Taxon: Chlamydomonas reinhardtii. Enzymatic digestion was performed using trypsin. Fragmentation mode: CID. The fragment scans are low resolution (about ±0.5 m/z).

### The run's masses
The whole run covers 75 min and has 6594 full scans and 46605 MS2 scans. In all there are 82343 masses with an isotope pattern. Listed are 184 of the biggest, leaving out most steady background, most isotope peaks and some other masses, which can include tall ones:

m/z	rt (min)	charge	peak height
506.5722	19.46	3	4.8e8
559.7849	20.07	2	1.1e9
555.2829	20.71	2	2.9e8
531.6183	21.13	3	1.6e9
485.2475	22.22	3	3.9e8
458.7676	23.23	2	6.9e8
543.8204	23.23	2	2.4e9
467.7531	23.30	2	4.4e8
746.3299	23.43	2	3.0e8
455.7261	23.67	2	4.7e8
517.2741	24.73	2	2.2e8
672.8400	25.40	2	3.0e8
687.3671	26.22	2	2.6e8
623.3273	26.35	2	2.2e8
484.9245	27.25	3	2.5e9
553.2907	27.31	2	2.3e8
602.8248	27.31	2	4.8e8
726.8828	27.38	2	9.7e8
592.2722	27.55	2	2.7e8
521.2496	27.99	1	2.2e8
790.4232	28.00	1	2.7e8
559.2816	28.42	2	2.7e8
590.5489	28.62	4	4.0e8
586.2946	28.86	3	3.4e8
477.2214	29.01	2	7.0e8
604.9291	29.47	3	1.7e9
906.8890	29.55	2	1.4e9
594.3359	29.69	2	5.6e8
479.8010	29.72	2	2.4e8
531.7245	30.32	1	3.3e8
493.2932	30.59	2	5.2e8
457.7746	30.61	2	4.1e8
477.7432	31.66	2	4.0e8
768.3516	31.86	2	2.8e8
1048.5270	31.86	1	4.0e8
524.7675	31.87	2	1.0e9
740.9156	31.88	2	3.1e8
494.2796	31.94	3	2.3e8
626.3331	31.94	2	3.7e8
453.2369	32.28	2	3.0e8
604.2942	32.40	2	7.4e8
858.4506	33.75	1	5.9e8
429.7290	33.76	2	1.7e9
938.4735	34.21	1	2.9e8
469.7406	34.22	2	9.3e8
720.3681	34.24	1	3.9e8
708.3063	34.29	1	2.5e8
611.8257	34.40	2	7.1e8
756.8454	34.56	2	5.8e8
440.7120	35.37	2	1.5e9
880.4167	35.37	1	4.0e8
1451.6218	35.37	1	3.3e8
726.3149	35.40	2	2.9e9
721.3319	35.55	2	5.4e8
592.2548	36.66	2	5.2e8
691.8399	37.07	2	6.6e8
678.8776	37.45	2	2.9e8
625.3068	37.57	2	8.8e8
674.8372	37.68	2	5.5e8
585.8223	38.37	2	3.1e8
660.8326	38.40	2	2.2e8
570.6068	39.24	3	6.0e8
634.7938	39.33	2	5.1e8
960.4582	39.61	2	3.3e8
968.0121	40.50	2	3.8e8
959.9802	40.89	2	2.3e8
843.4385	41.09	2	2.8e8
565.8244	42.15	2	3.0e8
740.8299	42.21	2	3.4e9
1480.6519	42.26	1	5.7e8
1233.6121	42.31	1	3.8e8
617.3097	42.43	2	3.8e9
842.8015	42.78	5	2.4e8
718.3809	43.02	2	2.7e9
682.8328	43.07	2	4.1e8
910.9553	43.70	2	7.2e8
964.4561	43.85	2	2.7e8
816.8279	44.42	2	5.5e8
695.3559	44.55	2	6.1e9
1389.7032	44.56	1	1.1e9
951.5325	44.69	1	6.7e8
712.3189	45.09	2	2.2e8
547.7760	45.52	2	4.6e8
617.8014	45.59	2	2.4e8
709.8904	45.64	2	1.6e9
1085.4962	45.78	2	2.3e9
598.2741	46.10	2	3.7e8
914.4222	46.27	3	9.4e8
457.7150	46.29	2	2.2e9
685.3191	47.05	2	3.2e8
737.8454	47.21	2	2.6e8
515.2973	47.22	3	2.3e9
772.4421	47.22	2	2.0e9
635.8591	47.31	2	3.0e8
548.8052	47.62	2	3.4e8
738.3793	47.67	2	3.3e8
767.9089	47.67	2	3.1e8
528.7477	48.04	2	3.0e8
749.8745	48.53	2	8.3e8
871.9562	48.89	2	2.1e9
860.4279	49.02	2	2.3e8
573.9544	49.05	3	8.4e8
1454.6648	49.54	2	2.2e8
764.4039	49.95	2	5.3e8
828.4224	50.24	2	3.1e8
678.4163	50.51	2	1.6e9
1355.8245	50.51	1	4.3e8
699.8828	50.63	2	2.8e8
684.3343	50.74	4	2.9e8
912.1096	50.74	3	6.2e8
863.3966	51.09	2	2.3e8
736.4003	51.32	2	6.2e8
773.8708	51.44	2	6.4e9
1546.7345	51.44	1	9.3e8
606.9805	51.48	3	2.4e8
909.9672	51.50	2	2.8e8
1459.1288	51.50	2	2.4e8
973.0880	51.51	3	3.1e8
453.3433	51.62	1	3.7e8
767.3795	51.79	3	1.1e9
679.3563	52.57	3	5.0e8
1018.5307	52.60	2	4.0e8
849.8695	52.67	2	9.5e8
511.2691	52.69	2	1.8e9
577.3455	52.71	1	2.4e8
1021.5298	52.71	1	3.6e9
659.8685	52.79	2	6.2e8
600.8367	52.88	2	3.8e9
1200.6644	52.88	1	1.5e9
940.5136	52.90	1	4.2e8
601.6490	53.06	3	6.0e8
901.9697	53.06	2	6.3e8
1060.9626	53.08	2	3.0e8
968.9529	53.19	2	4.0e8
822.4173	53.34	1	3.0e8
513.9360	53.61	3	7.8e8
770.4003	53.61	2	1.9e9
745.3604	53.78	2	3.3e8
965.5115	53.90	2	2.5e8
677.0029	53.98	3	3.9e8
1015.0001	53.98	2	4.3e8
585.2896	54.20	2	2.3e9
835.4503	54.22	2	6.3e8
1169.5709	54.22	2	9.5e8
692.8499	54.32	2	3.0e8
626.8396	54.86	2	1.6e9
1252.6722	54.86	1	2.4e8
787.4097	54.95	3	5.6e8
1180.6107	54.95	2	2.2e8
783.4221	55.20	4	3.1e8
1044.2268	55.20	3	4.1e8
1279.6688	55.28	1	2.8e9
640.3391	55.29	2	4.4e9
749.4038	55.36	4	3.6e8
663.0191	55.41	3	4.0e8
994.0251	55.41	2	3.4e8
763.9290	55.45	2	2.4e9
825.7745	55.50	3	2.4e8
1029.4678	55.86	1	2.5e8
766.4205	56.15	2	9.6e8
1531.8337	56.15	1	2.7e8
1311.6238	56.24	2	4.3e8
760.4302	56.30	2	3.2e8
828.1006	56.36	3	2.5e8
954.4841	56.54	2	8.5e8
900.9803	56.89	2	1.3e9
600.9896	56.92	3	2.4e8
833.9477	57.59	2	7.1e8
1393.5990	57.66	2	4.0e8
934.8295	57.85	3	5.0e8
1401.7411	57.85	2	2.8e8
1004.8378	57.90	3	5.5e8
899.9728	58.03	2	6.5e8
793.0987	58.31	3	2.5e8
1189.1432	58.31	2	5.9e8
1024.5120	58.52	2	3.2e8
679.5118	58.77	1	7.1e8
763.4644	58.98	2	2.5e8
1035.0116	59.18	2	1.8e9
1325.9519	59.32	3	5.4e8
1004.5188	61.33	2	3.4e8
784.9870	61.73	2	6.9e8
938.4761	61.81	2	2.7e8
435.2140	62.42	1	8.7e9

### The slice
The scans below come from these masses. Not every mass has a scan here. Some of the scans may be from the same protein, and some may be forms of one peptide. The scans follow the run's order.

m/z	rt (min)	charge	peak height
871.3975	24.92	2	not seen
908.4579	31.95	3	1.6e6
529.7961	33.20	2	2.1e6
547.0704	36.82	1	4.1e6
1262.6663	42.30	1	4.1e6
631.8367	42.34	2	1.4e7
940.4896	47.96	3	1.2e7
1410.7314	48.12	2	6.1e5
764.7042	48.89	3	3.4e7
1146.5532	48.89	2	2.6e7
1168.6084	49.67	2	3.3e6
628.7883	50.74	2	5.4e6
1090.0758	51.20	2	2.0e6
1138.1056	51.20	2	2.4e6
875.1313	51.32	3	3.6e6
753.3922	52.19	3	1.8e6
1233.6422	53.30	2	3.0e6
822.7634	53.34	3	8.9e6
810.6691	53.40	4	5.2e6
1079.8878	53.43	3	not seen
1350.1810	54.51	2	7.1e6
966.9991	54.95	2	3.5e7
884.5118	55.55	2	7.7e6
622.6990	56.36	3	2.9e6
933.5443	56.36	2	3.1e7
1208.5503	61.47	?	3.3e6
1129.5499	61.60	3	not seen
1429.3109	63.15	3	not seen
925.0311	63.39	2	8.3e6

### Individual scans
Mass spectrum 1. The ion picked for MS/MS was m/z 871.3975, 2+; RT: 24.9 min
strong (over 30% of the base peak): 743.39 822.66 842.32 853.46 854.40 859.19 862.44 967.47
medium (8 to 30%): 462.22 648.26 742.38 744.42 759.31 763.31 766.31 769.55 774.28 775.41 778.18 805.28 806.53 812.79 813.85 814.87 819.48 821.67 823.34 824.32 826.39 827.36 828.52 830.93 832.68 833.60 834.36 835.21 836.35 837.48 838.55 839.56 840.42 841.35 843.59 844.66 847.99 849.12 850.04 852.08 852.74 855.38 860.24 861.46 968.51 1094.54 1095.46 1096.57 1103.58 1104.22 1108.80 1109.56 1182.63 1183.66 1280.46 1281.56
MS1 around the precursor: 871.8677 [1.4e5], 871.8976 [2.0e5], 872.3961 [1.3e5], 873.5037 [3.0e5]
Possible sequences: {"VSEEDSKGFDADVSTR": "99%"}
Fragment matches: 462.22 = y4, 648.26 = y6, 763.31 = y7, 775.41 = b7, 862.44 = parent-H2O++, 967.47 = y9, 968.51 = y9 iso1, 1094.54 = b10, 1095.46 = y10, 1096.57 = y10 iso1, 1182.63 = y11, 1183.66 = y11 iso1, 1280.46 = b12, 1281.56 = b12 iso1

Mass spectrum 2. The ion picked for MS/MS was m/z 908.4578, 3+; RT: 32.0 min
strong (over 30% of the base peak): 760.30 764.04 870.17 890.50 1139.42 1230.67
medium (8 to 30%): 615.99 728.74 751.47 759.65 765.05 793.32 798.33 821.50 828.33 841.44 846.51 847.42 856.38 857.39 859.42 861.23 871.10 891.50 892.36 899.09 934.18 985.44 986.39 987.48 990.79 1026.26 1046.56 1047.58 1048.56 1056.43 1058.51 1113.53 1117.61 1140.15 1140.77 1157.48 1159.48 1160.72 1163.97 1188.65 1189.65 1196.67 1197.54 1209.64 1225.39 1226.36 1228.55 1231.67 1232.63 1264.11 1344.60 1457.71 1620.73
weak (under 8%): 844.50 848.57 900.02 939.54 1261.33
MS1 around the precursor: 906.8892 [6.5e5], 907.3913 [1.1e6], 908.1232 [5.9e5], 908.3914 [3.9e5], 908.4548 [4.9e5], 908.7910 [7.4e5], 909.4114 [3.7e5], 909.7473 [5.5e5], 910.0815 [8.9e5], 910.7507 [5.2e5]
Possible sequences: {"SNEDPEALKPDAPKPTADSLKDEVR isolated at M+1": "60%", "SN[+0.9840]EDPEALKPDAPKPTADSLKDEVR": "40%"}
Deamidation and a 13C precursor both add about 1 Da.
Fragment matches (first sequence): 615.99 = y11++, 728.74 = y13++, 759.65 = y6, 764.04 = y14++, 798.33 = y22+++, 821.50 = y15++, 841.44 = y23+++, 846.51 = y7, 847.42 = y7 iso1, 856.38 = b8, 857.39 = b8 iso1, 870.17 = y16++, 934.18 = y17++, 990.79 = y18++, 1026.26 = y19++, 1139.42 = y21++, 1160.72 = b22++, 1196.67 = b11 or y22++, 1225.39 = b23++, 1230.67 = y11, 1231.67 = y11 iso1, 1261.33 = y23++

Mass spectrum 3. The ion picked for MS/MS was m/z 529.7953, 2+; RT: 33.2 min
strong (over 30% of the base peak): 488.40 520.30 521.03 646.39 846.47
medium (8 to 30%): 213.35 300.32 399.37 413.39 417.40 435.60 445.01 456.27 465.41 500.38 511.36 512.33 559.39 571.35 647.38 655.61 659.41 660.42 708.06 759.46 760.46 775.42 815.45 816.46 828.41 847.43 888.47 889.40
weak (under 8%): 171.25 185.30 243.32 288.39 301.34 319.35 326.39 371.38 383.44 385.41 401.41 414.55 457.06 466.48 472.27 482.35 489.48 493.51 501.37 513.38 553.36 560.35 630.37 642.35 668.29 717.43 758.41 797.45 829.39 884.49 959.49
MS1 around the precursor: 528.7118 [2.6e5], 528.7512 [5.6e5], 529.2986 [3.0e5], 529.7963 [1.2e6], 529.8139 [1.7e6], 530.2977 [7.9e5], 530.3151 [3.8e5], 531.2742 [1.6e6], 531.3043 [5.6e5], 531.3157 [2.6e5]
Possible sequences: {"VAELSAAELR": "99%"}
Fragment matches: 171.25 = b2, 288.39 = y2, 300.32 = b3, 385.41 = a4, 399.37 = y3-H2O, 413.39 = b4, 414.55 = b4 iso1, 417.40 = y3, 445.01 = y8++, 482.35 = b5-H2O, 488.40 = y4, 489.48 = y4 iso1, 500.38 = b5, 521.03 = parent-H2O++, 553.36 = b6-H2O, 559.39 = y5, 560.35 = y5 iso1, 571.35 = b6, 642.35 = b7, 646.39 = y6, 647.38 = y6 iso1, 759.46 = y7, 760.46 = y7 iso1, 884.49 = b9, 888.47 = y8, 889.40 = y8 iso1, 959.49 = y9

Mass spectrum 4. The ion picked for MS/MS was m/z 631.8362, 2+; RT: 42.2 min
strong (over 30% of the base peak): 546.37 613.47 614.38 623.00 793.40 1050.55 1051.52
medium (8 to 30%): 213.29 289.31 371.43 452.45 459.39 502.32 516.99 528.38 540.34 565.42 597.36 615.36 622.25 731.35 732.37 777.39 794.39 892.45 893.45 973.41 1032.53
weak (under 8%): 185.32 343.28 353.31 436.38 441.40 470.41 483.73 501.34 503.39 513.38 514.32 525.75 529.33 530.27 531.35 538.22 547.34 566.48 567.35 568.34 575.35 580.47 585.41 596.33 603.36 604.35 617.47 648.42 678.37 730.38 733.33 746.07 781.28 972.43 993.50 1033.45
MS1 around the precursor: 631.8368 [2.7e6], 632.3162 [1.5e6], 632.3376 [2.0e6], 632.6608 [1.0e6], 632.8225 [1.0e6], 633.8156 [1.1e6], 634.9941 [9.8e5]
Possible sequences: {"LVGTVDIEASMK": "99%"}
Fragment matches: 185.32 = a2, 213.29 = b2, 343.28 = a4, 353.31 = b4-H2O, 371.43 = b4, 436.38 = y4, 452.45 = b5-H2O, 470.41 = b5, 516.99 = y10-H2O++, 525.75 = y10++, 565.42 = y5, 567.35 = b6-H2O, 575.35 = y11++, 585.41 = b6, 623.00 = parent-H2O++, 678.37 = y6, 793.40 = y7, 794.39 = y7 iso1, 892.45 = y8, 893.45 = y8 iso1, 993.50 = y9, 1032.53 = y10-H2O, 1050.55 = y10, 1051.52 = y10 iso1

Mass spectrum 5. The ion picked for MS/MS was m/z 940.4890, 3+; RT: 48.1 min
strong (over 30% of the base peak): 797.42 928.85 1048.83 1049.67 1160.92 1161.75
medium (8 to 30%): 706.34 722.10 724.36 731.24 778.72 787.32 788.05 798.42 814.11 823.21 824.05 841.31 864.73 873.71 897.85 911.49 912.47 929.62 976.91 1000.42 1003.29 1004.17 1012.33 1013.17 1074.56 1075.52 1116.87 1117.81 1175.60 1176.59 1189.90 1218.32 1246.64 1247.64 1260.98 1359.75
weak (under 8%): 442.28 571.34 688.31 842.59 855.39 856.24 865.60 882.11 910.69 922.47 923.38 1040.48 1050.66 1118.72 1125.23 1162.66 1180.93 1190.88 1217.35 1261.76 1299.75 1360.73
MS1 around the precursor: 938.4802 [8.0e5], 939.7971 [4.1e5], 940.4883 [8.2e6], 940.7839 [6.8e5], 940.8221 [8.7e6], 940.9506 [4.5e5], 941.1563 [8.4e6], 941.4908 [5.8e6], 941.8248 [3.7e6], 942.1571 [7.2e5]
Possible sequences: {"EGISISHPC[+57.0215]RPLLIATYNPEEGPLR": "99%"}
Fragment matches: 442.28 = y4, 571.34 = y5, 706.34 = b7-H2O, 722.10 = b13-H2O++, 724.36 = b7, 731.24 = b13++, 797.42 = y7, 798.42 = y7 iso1, 814.11 = b15-H2O++, 823.21 = b15++, 864.73 = b16-H2O++, 873.71 = b16++, 911.49 = y8, 912.47 = y8 iso1, 1000.42 = y17++, 1003.29 = b18-H2O++, 1012.33 = b18++, 1048.83 = y18++, 1074.56 = y9, 1075.52 = y9 iso1, 1125.23 = b20++, 1160.92 = y20++, 1175.60 = y10, 1176.59 = y10 iso1, 1189.90 = b21++, 1217.35 = y21++, 1218.32 = b22++, 1246.64 = y11, 1247.64 = y11 iso1, 1260.98 = y22++, 1359.75 = y12, 1360.73 = y12 iso1

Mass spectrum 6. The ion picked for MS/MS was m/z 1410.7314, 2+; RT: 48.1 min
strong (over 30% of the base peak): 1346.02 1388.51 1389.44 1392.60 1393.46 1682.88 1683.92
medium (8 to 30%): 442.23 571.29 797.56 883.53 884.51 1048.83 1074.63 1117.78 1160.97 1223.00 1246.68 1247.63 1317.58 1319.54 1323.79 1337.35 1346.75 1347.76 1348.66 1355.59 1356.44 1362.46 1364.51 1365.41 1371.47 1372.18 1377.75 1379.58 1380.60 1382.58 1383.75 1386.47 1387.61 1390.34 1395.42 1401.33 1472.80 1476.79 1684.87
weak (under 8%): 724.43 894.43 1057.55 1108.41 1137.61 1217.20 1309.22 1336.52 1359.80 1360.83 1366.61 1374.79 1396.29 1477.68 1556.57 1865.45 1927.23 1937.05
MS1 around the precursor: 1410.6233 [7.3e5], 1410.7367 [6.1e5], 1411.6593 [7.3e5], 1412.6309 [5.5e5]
Possible sequences: {"EGISISHPC[+57.0215]RPLLIATYNPEEGPLR isolated at M+1": "99%"}
Fragment matches: 442.23 = y4, 571.29 = y5, 724.43 = b7, 797.56 = y7, 894.43 = y8-NH3, 1048.83 = y18++, 1057.55 = y9-NH3, 1074.63 = y9, 1137.61 = b10, 1160.97 = y20++, 1217.20 = y21++, 1246.68 = y11, 1247.63 = y11 iso1, 1317.58 = y23++, 1346.02 = y24++, 1359.80 = y12, 1360.83 = y12 iso1, 1401.33 = parent-H2O++, 1472.80 = y13, 1682.88 = y15, 1683.92 = y15 iso1

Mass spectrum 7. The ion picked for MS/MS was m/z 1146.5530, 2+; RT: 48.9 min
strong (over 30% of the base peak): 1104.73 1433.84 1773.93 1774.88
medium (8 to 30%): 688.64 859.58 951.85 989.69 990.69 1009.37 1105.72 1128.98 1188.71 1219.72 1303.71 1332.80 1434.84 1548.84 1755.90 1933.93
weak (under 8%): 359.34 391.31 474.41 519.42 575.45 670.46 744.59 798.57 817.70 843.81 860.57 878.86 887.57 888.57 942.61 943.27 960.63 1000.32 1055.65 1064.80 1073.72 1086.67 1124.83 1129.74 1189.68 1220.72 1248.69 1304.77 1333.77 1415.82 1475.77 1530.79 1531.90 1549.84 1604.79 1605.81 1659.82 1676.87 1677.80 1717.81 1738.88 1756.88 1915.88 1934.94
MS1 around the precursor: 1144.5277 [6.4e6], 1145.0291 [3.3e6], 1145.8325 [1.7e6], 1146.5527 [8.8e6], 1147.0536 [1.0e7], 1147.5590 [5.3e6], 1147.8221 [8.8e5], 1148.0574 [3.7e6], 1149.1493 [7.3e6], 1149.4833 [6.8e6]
Possible sequences: {"FQDKPQDTIDDTAELTDALR": "99%"}
Fragment matches: 359.34 = y3, 391.31 = b3, 474.41 = y4, 519.42 = b4, 575.45 = y5, 670.46 = y6-H2O, 688.64 = y6, 744.59 = b6, 817.70 = y7, 859.58 = b7, 860.57 = b7 iso1, 887.57 = y16++, 888.57 = y8, 951.85 = y17++, 960.63 = b8, 989.69 = y9, 990.69 = y9 iso1, 1009.37 = y18++, 1055.65 = b9-H2O, 1073.72 = b9, 1086.67 = y10-H2O, 1104.73 = y10, 1105.72 = y10 iso1, 1188.71 = b10, 1189.68 = b10 iso1, 1219.72 = y11, 1220.72 = y11 iso1, 1303.71 = b11, 1304.77 = b11 iso1, 1332.80 = y12, 1333.77 = y12 iso1, 1415.82 = y13-H2O, 1433.84 = y13, 1434.84 = y13 iso1, 1475.77 = b13, 1530.79 = y14-H2O, 1548.84 = y14, 1549.84 = y14 iso1, 1604.79 = b14, 1605.81 = b14 iso1, 1659.82 = y15-NH3, 1676.87 = y15, 1677.80 = y15 iso1, 1717.81 = b15, 1755.90 = y16-H2O, 1773.93 = y16, 1774.88 = y16 iso1, 1933.93 = b17, 1934.94 = b17 iso1

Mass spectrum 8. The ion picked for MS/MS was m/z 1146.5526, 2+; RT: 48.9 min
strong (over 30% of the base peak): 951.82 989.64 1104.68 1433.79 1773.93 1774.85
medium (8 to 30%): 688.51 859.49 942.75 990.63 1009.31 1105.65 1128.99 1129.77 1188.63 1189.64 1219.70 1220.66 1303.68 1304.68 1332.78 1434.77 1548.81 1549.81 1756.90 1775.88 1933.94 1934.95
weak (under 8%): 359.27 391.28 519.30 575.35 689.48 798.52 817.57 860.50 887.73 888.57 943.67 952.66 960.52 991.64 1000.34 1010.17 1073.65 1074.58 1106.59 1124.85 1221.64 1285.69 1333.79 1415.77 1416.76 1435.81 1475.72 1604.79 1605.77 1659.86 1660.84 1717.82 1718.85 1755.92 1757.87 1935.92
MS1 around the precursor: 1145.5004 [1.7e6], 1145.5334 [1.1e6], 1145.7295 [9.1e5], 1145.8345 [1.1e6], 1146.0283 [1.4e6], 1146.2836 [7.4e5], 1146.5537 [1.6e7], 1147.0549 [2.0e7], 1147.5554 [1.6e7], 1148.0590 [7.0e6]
The same precursor as scan 7 and at about the same time. Shared peaks include that scan's y11, y12, y13, y14, y16, y16++, y17++ and y18++.
Possible sequences: {"FQDKPQDTIDDTAELTDALR": "99%"}
Fragment matches: 359.27 = y3, 391.28 = b3, 519.30 = b4, 575.35 = y5, 688.51 = y6, 689.48 = y6 iso1, 817.57 = y7, 859.49 = b7, 860.50 = b7 iso1, 887.73 = y16++, 888.57 = y8, 942.75 = y17-H2O++, 951.82 = y17++, 960.52 = b8, 989.64 = y9, 990.63 = y9 iso1, 1009.31 = y18++, 1073.65 = b9, 1074.58 = b9 iso1, 1104.68 = y10, 1105.65 = y10 iso1, 1188.63 = b10, 1189.64 = b10 iso1, 1219.70 = y11, 1220.66 = y11 iso1, 1285.69 = b11-H2O, 1303.68 = b11, 1304.68 = b11 iso1, 1332.78 = y12, 1333.79 = y12 iso1, 1415.77 = y13-H2O, 1433.79 = y13, 1434.77 = y13 iso1, 1475.72 = b13, 1548.81 = y14, 1549.81 = y14 iso1, 1604.79 = b14, 1605.77 = b14 iso1, 1659.86 = y15-NH3, 1660.84 = y15-NH3 iso1, 1717.82 = b15, 1718.85 = b15 iso1, 1755.92 = y16-H2O, 1773.93 = y16, 1774.85 = y16 iso1, 1933.94 = b17, 1934.95 = b17 iso1

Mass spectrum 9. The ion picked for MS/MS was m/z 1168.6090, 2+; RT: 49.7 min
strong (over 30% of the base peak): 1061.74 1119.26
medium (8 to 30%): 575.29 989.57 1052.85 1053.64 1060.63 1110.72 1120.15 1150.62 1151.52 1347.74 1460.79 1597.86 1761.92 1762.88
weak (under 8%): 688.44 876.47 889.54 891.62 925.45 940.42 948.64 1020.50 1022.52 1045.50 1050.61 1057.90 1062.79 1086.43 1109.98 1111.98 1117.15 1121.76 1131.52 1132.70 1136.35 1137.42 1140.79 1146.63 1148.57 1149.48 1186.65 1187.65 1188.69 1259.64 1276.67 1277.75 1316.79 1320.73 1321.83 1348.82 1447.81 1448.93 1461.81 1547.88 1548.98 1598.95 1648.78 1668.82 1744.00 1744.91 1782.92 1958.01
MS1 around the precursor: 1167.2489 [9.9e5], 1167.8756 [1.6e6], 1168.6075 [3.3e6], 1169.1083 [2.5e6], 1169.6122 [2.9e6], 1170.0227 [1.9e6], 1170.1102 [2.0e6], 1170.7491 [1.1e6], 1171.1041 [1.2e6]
Possible sequences: {"ITPEINAHLAQQMSNLPVMTK": "99%"}
Fragment matches: 575.29 = y5, 688.44 = y6, 876.47 = b8, 889.54 = y8, 948.64 = y17++, 989.57 = b9, 1020.50 = y9, 1052.85 = y19-H2O++, 1060.63 = b10, 1061.74 = y19++, 1131.52 = y10-NH3, 1148.57 = y10, 1149.48 = y10 iso1, 1188.69 = b11, 1259.64 = y11-NH3, 1276.67 = y11, 1277.75 = y11 iso1, 1316.79 = b12, 1347.74 = y12, 1348.82 = y12 iso1, 1447.81 = b13, 1448.93 = b13 iso1, 1460.79 = y13, 1461.81 = y13 iso1, 1597.86 = y14, 1598.95 = y14 iso1, 1648.78 = b15, 1668.82 = y15, 1744.00 = b16-H2O, 1761.92 = b16, 1762.88 = b16 iso1, 1782.92 = y16, 1958.01 = b18

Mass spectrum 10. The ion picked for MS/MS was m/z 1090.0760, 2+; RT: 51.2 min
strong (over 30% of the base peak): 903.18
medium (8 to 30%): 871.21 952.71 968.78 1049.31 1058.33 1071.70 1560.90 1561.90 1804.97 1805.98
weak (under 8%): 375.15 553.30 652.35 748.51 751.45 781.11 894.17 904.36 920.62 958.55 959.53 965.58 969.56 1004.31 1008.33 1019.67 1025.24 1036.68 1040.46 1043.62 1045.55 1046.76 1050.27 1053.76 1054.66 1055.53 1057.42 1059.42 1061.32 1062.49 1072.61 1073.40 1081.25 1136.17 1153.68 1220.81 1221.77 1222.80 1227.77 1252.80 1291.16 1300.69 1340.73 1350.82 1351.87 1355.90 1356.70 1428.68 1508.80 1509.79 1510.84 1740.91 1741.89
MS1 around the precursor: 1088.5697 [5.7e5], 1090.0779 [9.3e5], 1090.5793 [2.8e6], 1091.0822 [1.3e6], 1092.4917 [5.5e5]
Possible sequences: {"QFVPM[+15.9949]PIEQQTIVVYAATK": "99%"}
Fragment matches: 553.30 = y5, 652.35 = y6, 751.45 = y7, 781.11 = y14++, 894.17 = y16-H2O++, 903.18 = y16++, 952.71 = y17++, 965.58 = y9, 1221.77 = y11, 1222.80 = y11 iso1, 1350.82 = y12, 1351.87 = y12 iso1, 1509.79 = b13-H2O, 1560.90 = y14, 1561.90 = y14 iso1, 1804.97 = y16, 1805.98 = y16 iso1

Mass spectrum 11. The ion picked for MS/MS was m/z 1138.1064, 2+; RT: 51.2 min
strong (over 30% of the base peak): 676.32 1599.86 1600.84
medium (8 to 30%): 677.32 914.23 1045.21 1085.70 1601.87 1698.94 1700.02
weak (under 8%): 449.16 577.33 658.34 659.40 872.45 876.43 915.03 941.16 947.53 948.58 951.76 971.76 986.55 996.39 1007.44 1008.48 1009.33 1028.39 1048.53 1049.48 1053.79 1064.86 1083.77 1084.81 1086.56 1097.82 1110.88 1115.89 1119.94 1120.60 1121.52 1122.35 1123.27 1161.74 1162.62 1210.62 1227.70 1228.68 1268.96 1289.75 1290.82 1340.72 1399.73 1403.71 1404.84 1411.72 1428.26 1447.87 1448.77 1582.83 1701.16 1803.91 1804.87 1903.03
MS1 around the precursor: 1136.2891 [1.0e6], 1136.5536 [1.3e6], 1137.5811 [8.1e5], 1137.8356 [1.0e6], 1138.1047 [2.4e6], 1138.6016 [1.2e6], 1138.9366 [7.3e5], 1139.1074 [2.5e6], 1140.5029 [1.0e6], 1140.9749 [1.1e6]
Possible sequences: {"GYLDKVPVNQITAC[+57.0215]EDVILK": "99%"}
Fragment matches: 449.16 = b4, 577.33 = b5, 658.34 = b6-H2O, 676.32 = b6, 677.32 = b6 iso1, 872.45 = b8, 876.43 = y7, 914.23 = y16++, 947.53 = y8, 948.58 = y8 iso1, 986.55 = b9, 1048.53 = y9, 1049.48 = y9 iso1, 1161.74 = y10, 1162.62 = y10 iso1, 1210.62 = b11-NH3, 1227.70 = b11, 1228.68 = b11 iso1, 1289.75 = y11, 1399.73 = b13, 1403.71 = y12, 1404.84 = y12 iso1, 1582.83 = y14-NH3, 1599.86 = y14, 1600.84 = y14 iso1, 1698.94 = y15, 1700.02 = y15 iso1, 1803.91 = b16, 1804.87 = b16 iso1, 1903.03 = b17

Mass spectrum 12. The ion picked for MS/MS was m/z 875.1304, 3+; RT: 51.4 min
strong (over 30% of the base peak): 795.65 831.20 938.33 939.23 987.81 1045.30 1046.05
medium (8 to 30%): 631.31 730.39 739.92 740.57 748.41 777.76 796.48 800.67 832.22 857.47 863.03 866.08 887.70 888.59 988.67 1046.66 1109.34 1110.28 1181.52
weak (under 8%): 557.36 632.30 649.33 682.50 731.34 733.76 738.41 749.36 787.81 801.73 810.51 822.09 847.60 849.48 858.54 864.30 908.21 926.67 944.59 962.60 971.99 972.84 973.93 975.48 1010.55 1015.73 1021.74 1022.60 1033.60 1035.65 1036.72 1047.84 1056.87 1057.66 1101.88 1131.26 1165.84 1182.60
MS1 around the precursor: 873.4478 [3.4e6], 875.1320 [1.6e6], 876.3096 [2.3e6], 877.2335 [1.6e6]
Possible sequences: {"EYLKDVTIAPEQVTYIVEEARR isolated at M+1": "99%"}
Fragment matches: 631.31 = b5-H2O, 649.33 = b5, 682.50 = y11++, 730.39 = b6-H2O, 739.92 = y19+++, 748.41 = b6, 749.36 = b6 iso1, 777.76 = y20+++, 795.65 = y13++, 831.20 = y14++, 849.48 = b7, 887.70 = y15++, 938.33 = y16++, 962.60 = b8, 987.81 = y17++, 1033.60 = b9, 1035.65 = y8, 1045.30 = y18++, 1046.66 = b18++, 1109.34 = y19++, 1165.84 = y20++

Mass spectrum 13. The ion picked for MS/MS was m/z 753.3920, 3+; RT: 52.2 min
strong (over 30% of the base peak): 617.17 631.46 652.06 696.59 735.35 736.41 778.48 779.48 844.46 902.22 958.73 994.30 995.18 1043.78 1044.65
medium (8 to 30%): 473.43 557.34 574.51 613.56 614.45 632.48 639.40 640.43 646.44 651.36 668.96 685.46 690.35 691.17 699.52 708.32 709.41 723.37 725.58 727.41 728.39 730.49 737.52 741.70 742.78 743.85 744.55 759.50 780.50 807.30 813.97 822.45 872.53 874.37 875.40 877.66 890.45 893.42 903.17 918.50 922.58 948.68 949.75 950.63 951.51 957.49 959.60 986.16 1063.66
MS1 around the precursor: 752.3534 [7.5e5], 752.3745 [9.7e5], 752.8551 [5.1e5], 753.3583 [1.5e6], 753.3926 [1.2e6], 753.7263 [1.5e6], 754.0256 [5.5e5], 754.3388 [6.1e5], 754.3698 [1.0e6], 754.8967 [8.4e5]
Possible sequences: {"TAVALDC[+57.0215]ILHQNYLNGLTNK": "99%"}
Fragment matches: 646.44 = y6, 651.36 = y11++, 668.96 = b12++, 759.50 = y7, 844.46 = b8 or y14++, 902.22 = y15++, 922.58 = y8, 957.49 = b9, 958.73 = y16++, 994.30 = y17++, 1043.78 = y18++

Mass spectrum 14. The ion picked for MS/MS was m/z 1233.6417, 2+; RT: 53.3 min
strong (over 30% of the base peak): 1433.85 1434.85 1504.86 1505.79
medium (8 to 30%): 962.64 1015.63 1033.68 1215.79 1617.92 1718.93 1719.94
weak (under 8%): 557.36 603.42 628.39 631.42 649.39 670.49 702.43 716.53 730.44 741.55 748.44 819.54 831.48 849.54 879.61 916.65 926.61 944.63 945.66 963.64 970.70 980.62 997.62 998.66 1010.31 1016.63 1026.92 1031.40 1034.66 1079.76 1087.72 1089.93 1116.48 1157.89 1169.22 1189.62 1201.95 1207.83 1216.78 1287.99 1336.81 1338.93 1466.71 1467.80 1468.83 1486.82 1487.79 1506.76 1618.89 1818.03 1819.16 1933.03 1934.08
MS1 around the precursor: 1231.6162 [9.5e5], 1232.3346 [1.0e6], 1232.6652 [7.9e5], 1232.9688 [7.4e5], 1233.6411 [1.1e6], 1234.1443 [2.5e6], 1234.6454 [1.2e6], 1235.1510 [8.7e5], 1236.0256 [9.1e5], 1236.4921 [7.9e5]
Possible sequences: {"EYLKDVTIAPEQVTYIVEEAR": "99%"}
Fragment matches: 603.42 = y5, 631.42 = b5-H2O, 649.39 = b5, 716.53 = y6, 730.44 = b6-H2O, 748.44 = b6, 831.48 = b7-H2O, 849.54 = b7, 879.61 = y7, 944.63 = b8-H2O, 962.64 = b8, 980.62 = y8, 1015.63 = b9-H2O, 1033.68 = b9, 1034.66 = b9 iso1, 1079.76 = y9, 1087.72 = y19++, 1189.62 = y10-H2O, 1207.83 = y10, 1336.81 = y11, 1433.85 = y12, 1434.85 = y12 iso1, 1504.86 = y13, 1505.79 = y13 iso1, 1617.92 = y14, 1618.89 = y14 iso1, 1718.93 = y15, 1719.94 = y15 iso1, 1818.03 = y16, 1819.16 = y16 iso1, 1933.03 = y17, 1934.08 = y17 iso1

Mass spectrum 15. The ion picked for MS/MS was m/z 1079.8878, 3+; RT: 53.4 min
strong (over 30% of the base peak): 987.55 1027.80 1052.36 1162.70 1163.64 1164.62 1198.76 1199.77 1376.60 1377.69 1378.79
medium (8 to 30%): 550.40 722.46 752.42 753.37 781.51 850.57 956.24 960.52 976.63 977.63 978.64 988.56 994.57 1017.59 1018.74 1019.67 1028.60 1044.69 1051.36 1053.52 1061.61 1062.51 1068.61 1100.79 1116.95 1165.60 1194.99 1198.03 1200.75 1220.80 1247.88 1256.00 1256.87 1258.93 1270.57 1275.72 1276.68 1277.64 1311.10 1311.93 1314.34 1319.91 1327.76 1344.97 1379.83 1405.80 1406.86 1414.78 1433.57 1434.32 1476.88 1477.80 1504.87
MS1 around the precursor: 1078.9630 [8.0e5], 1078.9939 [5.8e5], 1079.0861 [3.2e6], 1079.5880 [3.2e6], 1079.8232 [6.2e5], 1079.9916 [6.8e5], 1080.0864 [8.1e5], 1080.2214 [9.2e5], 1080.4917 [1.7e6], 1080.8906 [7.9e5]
Possible sequences: {"GMALNLQADHVGVVVFGNDSLIHQGDLVYR": "90%"}
Fragment matches: 550.40 = y4, 722.46 = y6, 753.37 = b15++, 850.57 = y7, 987.55 = y8, 988.56 = y8 iso1, 1044.69 = y19++, 1051.36 = b10, 1162.70 = y21++, 1194.99 = b23++, 1256.00 = y23++, 1258.93 = b24++, 1319.91 = y24++, 1344.97 = b26++, 1376.60 = y25++, 1405.80 = b14, 1406.86 = b14 iso1, 1433.57 = y26++, 1504.87 = b15

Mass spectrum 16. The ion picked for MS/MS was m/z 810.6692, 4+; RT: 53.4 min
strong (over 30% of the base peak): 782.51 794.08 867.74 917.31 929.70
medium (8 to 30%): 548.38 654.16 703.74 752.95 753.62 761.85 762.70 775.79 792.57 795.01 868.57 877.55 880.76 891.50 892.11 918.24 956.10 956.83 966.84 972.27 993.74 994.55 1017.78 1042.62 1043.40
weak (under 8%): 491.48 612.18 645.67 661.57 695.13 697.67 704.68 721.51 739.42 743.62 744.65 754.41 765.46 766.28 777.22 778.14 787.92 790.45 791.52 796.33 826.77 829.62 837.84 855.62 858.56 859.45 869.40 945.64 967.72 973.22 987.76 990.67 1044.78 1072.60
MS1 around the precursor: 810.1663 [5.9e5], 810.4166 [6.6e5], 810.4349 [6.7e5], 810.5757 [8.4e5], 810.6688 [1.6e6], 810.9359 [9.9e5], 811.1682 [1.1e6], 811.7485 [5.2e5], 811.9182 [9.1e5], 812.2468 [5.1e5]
Possible sequences: {"GMALNLQADHVGVVVFGNDSLIHQGDLVYR isolated at M+2": "90%"}
Fragment matches: 654.16 = b13++, 752.95 = b15++, 775.79 = y21+++, 794.08 = y14++, 867.74 = y15++, 917.31 = y16++, 956.10 = y26+++, 966.84 = y17++, 993.74 = y27+++, 1044.78 = y19++

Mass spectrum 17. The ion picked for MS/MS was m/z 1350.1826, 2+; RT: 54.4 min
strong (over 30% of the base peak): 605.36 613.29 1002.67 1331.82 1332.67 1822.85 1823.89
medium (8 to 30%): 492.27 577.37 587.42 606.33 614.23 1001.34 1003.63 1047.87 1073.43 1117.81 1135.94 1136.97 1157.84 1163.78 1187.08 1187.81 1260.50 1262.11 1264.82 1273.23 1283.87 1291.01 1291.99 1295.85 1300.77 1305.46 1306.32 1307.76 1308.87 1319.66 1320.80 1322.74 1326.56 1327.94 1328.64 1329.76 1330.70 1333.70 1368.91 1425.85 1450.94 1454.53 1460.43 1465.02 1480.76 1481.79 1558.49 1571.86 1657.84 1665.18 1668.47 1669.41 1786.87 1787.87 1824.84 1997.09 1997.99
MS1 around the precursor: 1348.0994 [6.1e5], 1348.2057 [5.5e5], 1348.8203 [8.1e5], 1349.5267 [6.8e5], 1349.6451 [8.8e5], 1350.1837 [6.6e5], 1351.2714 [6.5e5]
Possible sequences: {"GLHALLPPIEVVEGSIC[+57.0215]NADPEDPR isolated at M+1": "99%"}
Fragment matches: 492.27 = b5, 577.37 = a6, 587.42 = b6-H2O, 605.36 = b6, 606.33 = b6 iso1, 613.29 = y5, 614.23 = y5 iso1, 1073.43 = y9, 1264.82 = y23++, 1330.70 = y12, 1368.91 = b13, 1425.85 = b14, 1657.84 = y15, 1786.87 = y16, 1787.87 = y16 iso1

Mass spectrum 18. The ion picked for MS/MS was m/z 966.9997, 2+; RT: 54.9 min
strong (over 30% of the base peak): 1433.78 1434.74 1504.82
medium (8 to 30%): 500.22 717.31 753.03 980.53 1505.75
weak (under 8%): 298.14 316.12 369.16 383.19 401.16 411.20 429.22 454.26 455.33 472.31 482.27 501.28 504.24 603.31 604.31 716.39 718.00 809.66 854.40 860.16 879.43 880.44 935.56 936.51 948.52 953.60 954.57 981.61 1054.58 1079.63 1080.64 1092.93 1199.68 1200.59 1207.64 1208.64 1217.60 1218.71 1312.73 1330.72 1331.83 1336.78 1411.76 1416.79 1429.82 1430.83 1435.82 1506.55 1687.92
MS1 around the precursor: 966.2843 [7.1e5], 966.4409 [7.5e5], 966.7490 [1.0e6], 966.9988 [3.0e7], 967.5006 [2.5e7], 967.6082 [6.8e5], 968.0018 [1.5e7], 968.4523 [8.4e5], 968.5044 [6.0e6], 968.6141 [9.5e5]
Compared with scan 14, this peptide measures about 533.28 Da lighter. The peaks in common include scan 14's y5, y6, y7, y8, y9, y10, y12 and y13. Shifted by that mass: that scan's b7 to 316.12 (b3 here), b8 to 429.22 (b4 here), b9 to 500.22 (b5 here).
Possible sequences: {"DVTIAPEQVTYIVEEAR": "99%"}
Fragment matches: 298.14 = b3-H2O, 316.12 = b3, 411.20 = b4-H2O, 429.22 = b4, 482.27 = b5-H2O, 500.22 = b5, 501.28 = b5 iso1, 504.24 = y4, 603.31 = y5, 604.31 = y5 iso1, 716.39 = y6, 717.31 = y12++, 753.03 = y13++, 809.66 = y14++, 854.40 = b8, 860.16 = y15++, 879.43 = y7, 880.44 = y7 iso1, 935.56 = b9-H2O, 953.60 = b9, 954.57 = b9 iso1, 980.53 = y8, 981.61 = y8 iso1, 1054.58 = b10, 1079.63 = y9, 1080.64 = y9 iso1, 1207.64 = y10, 1208.64 = y10 iso1, 1217.60 = b11, 1218.71 = b11 iso1, 1312.73 = b12-H2O, 1330.72 = b12, 1331.83 = b12 iso1, 1411.76 = b13-H2O, 1429.82 = b13, 1430.83 = b13 iso1, 1433.78 = y12, 1434.74 = y12 iso1, 1504.82 = y13, 1505.75 = y13 iso1

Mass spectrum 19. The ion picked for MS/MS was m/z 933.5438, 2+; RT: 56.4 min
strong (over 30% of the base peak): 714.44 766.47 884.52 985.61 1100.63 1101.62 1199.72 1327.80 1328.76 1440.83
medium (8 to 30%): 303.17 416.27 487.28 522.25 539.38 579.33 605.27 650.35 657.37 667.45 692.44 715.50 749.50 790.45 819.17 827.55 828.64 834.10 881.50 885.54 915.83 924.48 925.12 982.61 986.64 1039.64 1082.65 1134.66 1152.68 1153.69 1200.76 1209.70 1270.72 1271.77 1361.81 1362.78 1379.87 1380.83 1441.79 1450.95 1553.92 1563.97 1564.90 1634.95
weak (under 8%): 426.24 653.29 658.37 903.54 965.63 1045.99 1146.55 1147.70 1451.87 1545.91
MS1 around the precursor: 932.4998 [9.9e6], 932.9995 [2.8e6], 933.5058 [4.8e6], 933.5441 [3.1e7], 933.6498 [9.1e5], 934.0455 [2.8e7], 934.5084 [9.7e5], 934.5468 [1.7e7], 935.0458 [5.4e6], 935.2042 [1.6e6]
Possible sequences: {"QALLLGAVDTGLGGIAIAGR": "99%"}
Fragment matches: 303.17 = y3, 416.27 = y4, 426.24 = b4, 487.28 = y5, 522.25 = b5-NH3, 539.38 = b5, 579.33 = b6-NH3, 650.35 = b7-NH3, 657.37 = y7, 658.37 = y7 iso1, 667.45 = b7, 714.44 = y8, 715.50 = y8 iso1, 749.50 = b8-NH3, 766.47 = b8, 827.55 = y9, 828.64 = y9 iso1, 834.10 = y18++, 881.50 = b9, 884.52 = y10, 885.54 = y10 iso1, 924.48 = parent-H2O++, 965.63 = b10-NH3, 982.61 = b10, 985.61 = y11, 986.64 = y11 iso1, 1039.64 = b11, 1082.65 = y12-H2O, 1100.63 = y12, 1101.62 = y12 iso1, 1134.66 = b12-H2O, 1152.68 = b12, 1153.69 = b12 iso1, 1199.72 = y13, 1200.76 = y13 iso1, 1209.70 = b13, 1270.72 = y14, 1271.77 = y14 iso1, 1327.80 = y15, 1328.76 = y15 iso1, 1361.81 = b15-H2O, 1379.87 = b15, 1380.83 = b15 iso1, 1440.83 = y16, 1441.79 = y16 iso1, 1450.95 = b16, 1451.87 = b16 iso1, 1545.91 = b17-H2O, 1553.92 = y17, 1563.97 = b17, 1564.90 = b17 iso1, 1634.95 = b18

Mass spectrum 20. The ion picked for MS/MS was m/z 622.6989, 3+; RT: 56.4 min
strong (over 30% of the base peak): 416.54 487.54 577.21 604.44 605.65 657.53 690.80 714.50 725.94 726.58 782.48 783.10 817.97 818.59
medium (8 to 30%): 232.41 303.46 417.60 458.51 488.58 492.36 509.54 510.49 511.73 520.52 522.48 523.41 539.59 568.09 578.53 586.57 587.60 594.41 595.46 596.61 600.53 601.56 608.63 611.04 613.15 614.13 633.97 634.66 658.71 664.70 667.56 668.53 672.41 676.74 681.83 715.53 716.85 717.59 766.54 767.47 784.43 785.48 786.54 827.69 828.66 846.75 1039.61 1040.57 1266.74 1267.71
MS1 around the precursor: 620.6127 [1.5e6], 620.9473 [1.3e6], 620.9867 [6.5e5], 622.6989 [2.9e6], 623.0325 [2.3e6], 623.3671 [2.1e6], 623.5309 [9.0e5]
Same neutral mass as scan 19, at another charge and at about the same time. Shared peaks include that scan's b8, b11, y3, y4, y5, y7, y8 and y9.
Possible sequences: {"QALLLGAVDTGLGGIAIAGR": "99%"}
Fragment matches: 232.41 = y2, 303.46 = y3, 416.54 = y4, 417.60 = y4 iso1, 487.54 = y5, 488.58 = y5 iso1, 520.52 = b11++, 522.48 = b5-NH3, 539.59 = b5, 568.09 = b12-H2O++, 577.21 = b12++, 578.53 = b6-H2O, 596.61 = b6 or b13-H2O++, 600.53 = y6 or y13++, 605.65 = b13++, 633.97 = b14++, 657.53 = y7, 658.71 = y7 iso1, 664.70 = y15++, 667.56 = b7, 668.53 = b7 iso1, 690.80 = b15++, 714.50 = y8, 715.53 = y8 iso1, 725.94 = b16++, 766.54 = b8, 767.47 = b8 iso1, 782.48 = b17++, 817.97 = b18++, 827.69 = y9, 846.75 = b19++, 1039.61 = b11, 1040.57 = b11 iso1, 1266.74 = b14, 1267.71 = b14 iso1

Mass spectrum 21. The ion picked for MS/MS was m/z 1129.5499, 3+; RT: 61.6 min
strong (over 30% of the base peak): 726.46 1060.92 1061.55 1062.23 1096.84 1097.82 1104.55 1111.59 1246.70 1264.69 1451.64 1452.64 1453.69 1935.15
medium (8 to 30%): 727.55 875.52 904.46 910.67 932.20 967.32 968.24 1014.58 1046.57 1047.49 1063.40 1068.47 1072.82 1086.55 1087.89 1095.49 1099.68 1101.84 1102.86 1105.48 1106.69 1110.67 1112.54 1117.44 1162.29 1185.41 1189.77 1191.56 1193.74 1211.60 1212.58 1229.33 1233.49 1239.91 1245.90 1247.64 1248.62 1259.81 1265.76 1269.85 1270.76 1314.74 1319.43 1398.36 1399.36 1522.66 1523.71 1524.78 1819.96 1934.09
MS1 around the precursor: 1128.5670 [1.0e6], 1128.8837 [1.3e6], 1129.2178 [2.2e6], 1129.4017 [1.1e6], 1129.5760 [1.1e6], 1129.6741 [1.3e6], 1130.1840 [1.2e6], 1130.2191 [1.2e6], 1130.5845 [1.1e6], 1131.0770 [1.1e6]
Possible sequences: {"YTIIVSATASDAAPLQFLAPYSGC[+57.0215]AMAEYFR isolated at M+2": "90%"}
Fragment matches: 726.46 = y12++, 875.52 = b17++, 932.20 = b18++, 1047.49 = y8, 1060.92 = y18++, 1086.55 = y9-H2O, 1096.84 = y19++, 1104.55 = y9, 1105.48 = y9 iso1, 1189.77 = y21++, 1191.56 = y10, 1193.74 = b12, 1233.49 = y22++, 1246.70 = b13-H2O, 1247.64 = b13-H2O iso1, 1259.81 = y23-H2O++, 1264.69 = b13, 1265.76 = b13 iso1, 1319.43 = y24++, 1398.36 = y26++, 1451.64 = y12, 1452.64 = y12 iso1, 1522.66 = y13, 1934.09 = b19

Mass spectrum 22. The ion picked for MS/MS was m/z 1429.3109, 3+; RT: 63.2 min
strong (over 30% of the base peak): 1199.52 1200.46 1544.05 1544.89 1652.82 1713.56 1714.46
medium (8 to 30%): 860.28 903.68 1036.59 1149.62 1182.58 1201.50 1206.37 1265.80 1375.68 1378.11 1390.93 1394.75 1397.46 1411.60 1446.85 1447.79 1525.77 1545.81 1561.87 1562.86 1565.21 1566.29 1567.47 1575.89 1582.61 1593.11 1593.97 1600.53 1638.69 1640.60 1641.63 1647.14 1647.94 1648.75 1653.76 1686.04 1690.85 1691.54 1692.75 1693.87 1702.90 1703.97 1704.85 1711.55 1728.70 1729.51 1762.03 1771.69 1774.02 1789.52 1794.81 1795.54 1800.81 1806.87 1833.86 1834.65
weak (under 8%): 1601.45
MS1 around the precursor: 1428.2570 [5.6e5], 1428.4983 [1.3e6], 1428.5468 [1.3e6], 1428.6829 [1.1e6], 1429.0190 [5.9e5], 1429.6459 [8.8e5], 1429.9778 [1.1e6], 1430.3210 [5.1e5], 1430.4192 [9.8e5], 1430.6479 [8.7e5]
Possible sequences: {"ENEDQDEPEIPQEFMFESEGVIMDPSILMFAQQQQR isolated at M+1": "90%"}
Fragment matches: 860.28 = b7, 903.68 = y15++, 1036.59 = y8, 1149.62 = y9, 1199.52 = b10, 1200.46 = b10 iso1, 1446.85 = y12, 1447.79 = y12 iso1, 1544.05 = y26++, 1561.87 = y13, 1562.86 = y13 iso1, 1600.53 = y27++, 1690.85 = b29++, 1713.56 = y29++

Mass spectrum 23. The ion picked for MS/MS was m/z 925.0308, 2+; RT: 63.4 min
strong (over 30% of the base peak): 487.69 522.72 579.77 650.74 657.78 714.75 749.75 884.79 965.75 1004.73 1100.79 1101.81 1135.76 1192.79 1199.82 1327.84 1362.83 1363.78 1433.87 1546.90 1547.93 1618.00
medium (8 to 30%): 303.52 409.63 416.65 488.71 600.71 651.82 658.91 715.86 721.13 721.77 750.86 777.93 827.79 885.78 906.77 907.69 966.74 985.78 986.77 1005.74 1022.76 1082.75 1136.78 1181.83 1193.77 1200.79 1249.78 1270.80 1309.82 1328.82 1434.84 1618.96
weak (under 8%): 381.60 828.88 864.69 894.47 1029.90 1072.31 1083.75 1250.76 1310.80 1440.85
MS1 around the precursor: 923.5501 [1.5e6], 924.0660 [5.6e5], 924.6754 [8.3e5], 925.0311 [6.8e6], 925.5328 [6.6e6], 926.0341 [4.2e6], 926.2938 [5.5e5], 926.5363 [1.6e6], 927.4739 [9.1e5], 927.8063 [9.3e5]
Compared with scan 19, the neutral mass is about 17.03 Da lighter. Recurring here: that scan's y9, y10, y11, y12, y13, y14, y15 and y16. Shifted by that mass: that scan's b4 to 409.63, b5 to 522.72, b7 to 650.74, b8 to 749.75, b9 to 864.69.
Possible sequences: {"[-17.0265]-QALLLGAVDTGLGGIAIAGR": "99%"}
Fragment matches: 303.52 = y3, 381.60 = a4, 409.63 = b4, 416.65 = y4, 487.69 = y5, 488.71 = y5 iso1, 522.72 = b5, 579.77 = b6, 600.71 = y6 or y13++, 650.74 = b7, 651.82 = b7 iso1, 657.78 = y7, 658.91 = y7 iso1, 714.75 = y8, 715.86 = y8 iso1, 721.13 = y16++, 721.77 = a8, 749.75 = b8, 750.86 = b8 iso1, 777.93 = y17++, 827.79 = y9, 828.88 = y9 iso1, 864.69 = b9, 884.79 = y10, 885.78 = y10 iso1, 965.75 = b10, 966.74 = b10 iso1, 985.78 = y11, 986.77 = y11 iso1, 1004.73 = b11-H2O, 1022.76 = b11, 1082.75 = y12-H2O, 1100.79 = y12, 1101.81 = y12 iso1, 1135.76 = b12, 1136.78 = b12 iso1, 1181.83 = y13-H2O, 1192.79 = b13, 1193.77 = b13 iso1, 1199.82 = y13, 1200.79 = y13 iso1, 1249.78 = b14, 1250.76 = b14 iso1, 1270.80 = y14, 1327.84 = y15, 1328.82 = y15 iso1, 1362.83 = b15, 1363.78 = b15 iso1, 1433.87 = b16, 1434.84 = b16 iso1, 1440.85 = y16, 1546.90 = b17, 1547.93 = b17 iso1, 1618.00 = b18, 1618.96 = b18 iso1

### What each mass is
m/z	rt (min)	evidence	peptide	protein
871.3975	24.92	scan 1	VSEEDSKGFDADVSTR	Mg-protoporphyrin IX chelatase (A8I531)
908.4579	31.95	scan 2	SNEDPEALKPDAPKPTADSLKDEVR isolated at M+1 (uncertain)	Mg-protoporphyrin IX chelatase (A8I531)
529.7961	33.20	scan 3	VAELSAAELR	Mg-protoporphyrin IX chelatase (A8I531)
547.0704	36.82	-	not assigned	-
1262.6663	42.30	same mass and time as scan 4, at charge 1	LVGTVDIEASMK	Mg-protoporphyrin IX chelatase (A8I531)
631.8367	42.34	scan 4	LVGTVDIEASMK	Mg-protoporphyrin IX chelatase (A8I531)
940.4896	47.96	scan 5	EGISISHPC[+57.0215]RPLLIATYNPEEGPLR	Mg-protoporphyrin IX chelatase (A8I531)
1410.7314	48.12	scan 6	EGISISHPC[+57.0215]RPLLIATYNPEEGPLR isolated at M+1	Mg-protoporphyrin IX chelatase (A8I531)
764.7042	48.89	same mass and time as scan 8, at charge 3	FQDKPQDTIDDTAELTDALR	Mg-protoporphyrin IX chelatase (A8I531)
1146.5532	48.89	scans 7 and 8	FQDKPQDTIDDTAELTDALR	Mg-protoporphyrin IX chelatase (A8I531)
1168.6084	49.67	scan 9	ITPEINAHLAQQMSNLPVMTK	atpA
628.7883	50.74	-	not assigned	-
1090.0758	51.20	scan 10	QFVPM[+15.9949]PIEQQTIVVYAATK	atpA
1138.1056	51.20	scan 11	GYLDKVPVNQITAC[+57.0215]EDVILK	atpA
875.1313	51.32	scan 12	EYLKDVTIAPEQVTYIVEEARR isolated at M+1	Mg-protoporphyrin IX chelatase (A8I531)
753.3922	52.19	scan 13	TAVALDC[+57.0215]ILHQNYLNGLTNK	atpA
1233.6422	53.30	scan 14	EYLKDVTIAPEQVTYIVEEAR	Mg-protoporphyrin IX chelatase (A8I531)
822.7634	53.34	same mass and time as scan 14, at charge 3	EYLKDVTIAPEQVTYIVEEAR	Mg-protoporphyrin IX chelatase (A8I531)
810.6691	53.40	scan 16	GMALNLQADHVGVVVFGNDSLIHQGDLVYR isolated at M+2	atpA
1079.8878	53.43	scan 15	GMALNLQADHVGVVVFGNDSLIHQGDLVYR	atpA
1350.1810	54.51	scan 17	GLHALLPPIEVVEGSIC[+57.0215]NADPEDPR isolated at M+1	Mg-protoporphyrin IX chelatase (A8I531)
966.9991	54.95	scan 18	DVTIAPEQVTYIVEEAR	Mg-protoporphyrin IX chelatase (A8I531)
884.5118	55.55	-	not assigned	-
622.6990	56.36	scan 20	QALLLGAVDTGLGGIAIAGR	Mg-protoporphyrin IX chelatase (A8I531)
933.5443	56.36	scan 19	QALLLGAVDTGLGGIAIAGR	Mg-protoporphyrin IX chelatase (A8I531)
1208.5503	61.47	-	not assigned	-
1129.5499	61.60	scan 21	YTIIVSATASDAAPLQFLAPYSGC[+57.0215]AMAEYFR isolated at M+2	atpA
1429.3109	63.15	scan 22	ENEDQDEPEIPQEFMFESEGVIMDPSILMFAQQQQR isolated at M+1	Mg-protoporphyrin IX chelatase (A8I531)
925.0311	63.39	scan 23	[-17.0265]-QALLLGAVDTGLGGIAIAGR	Mg-protoporphyrin IX chelatase (A8I531)

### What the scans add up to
- Scans 1, 2, 3, 4, 5, 6, 7, 8, 12, 14, 17, 18, 19, 20, 22 and 23: 12 peptides of Mg-protoporphyrin IX chelatase (CHLRE_05g242000v5, A8I531). These scans cover residues 53-62, 66-81, 99-118, 129-153, 189-200, 249-273, 305-324, 332-353, 445-480 and 678-702 of its 767 residues.
- Scans 9, 10, 11, 13, 15, 16 and 21: 6 peptides of ATP synthase subunit alpha (atpA, Q96550). These scans cover residues 124-153, 239-258, 291-321, 495-533 and 549-569 of its 569 residues.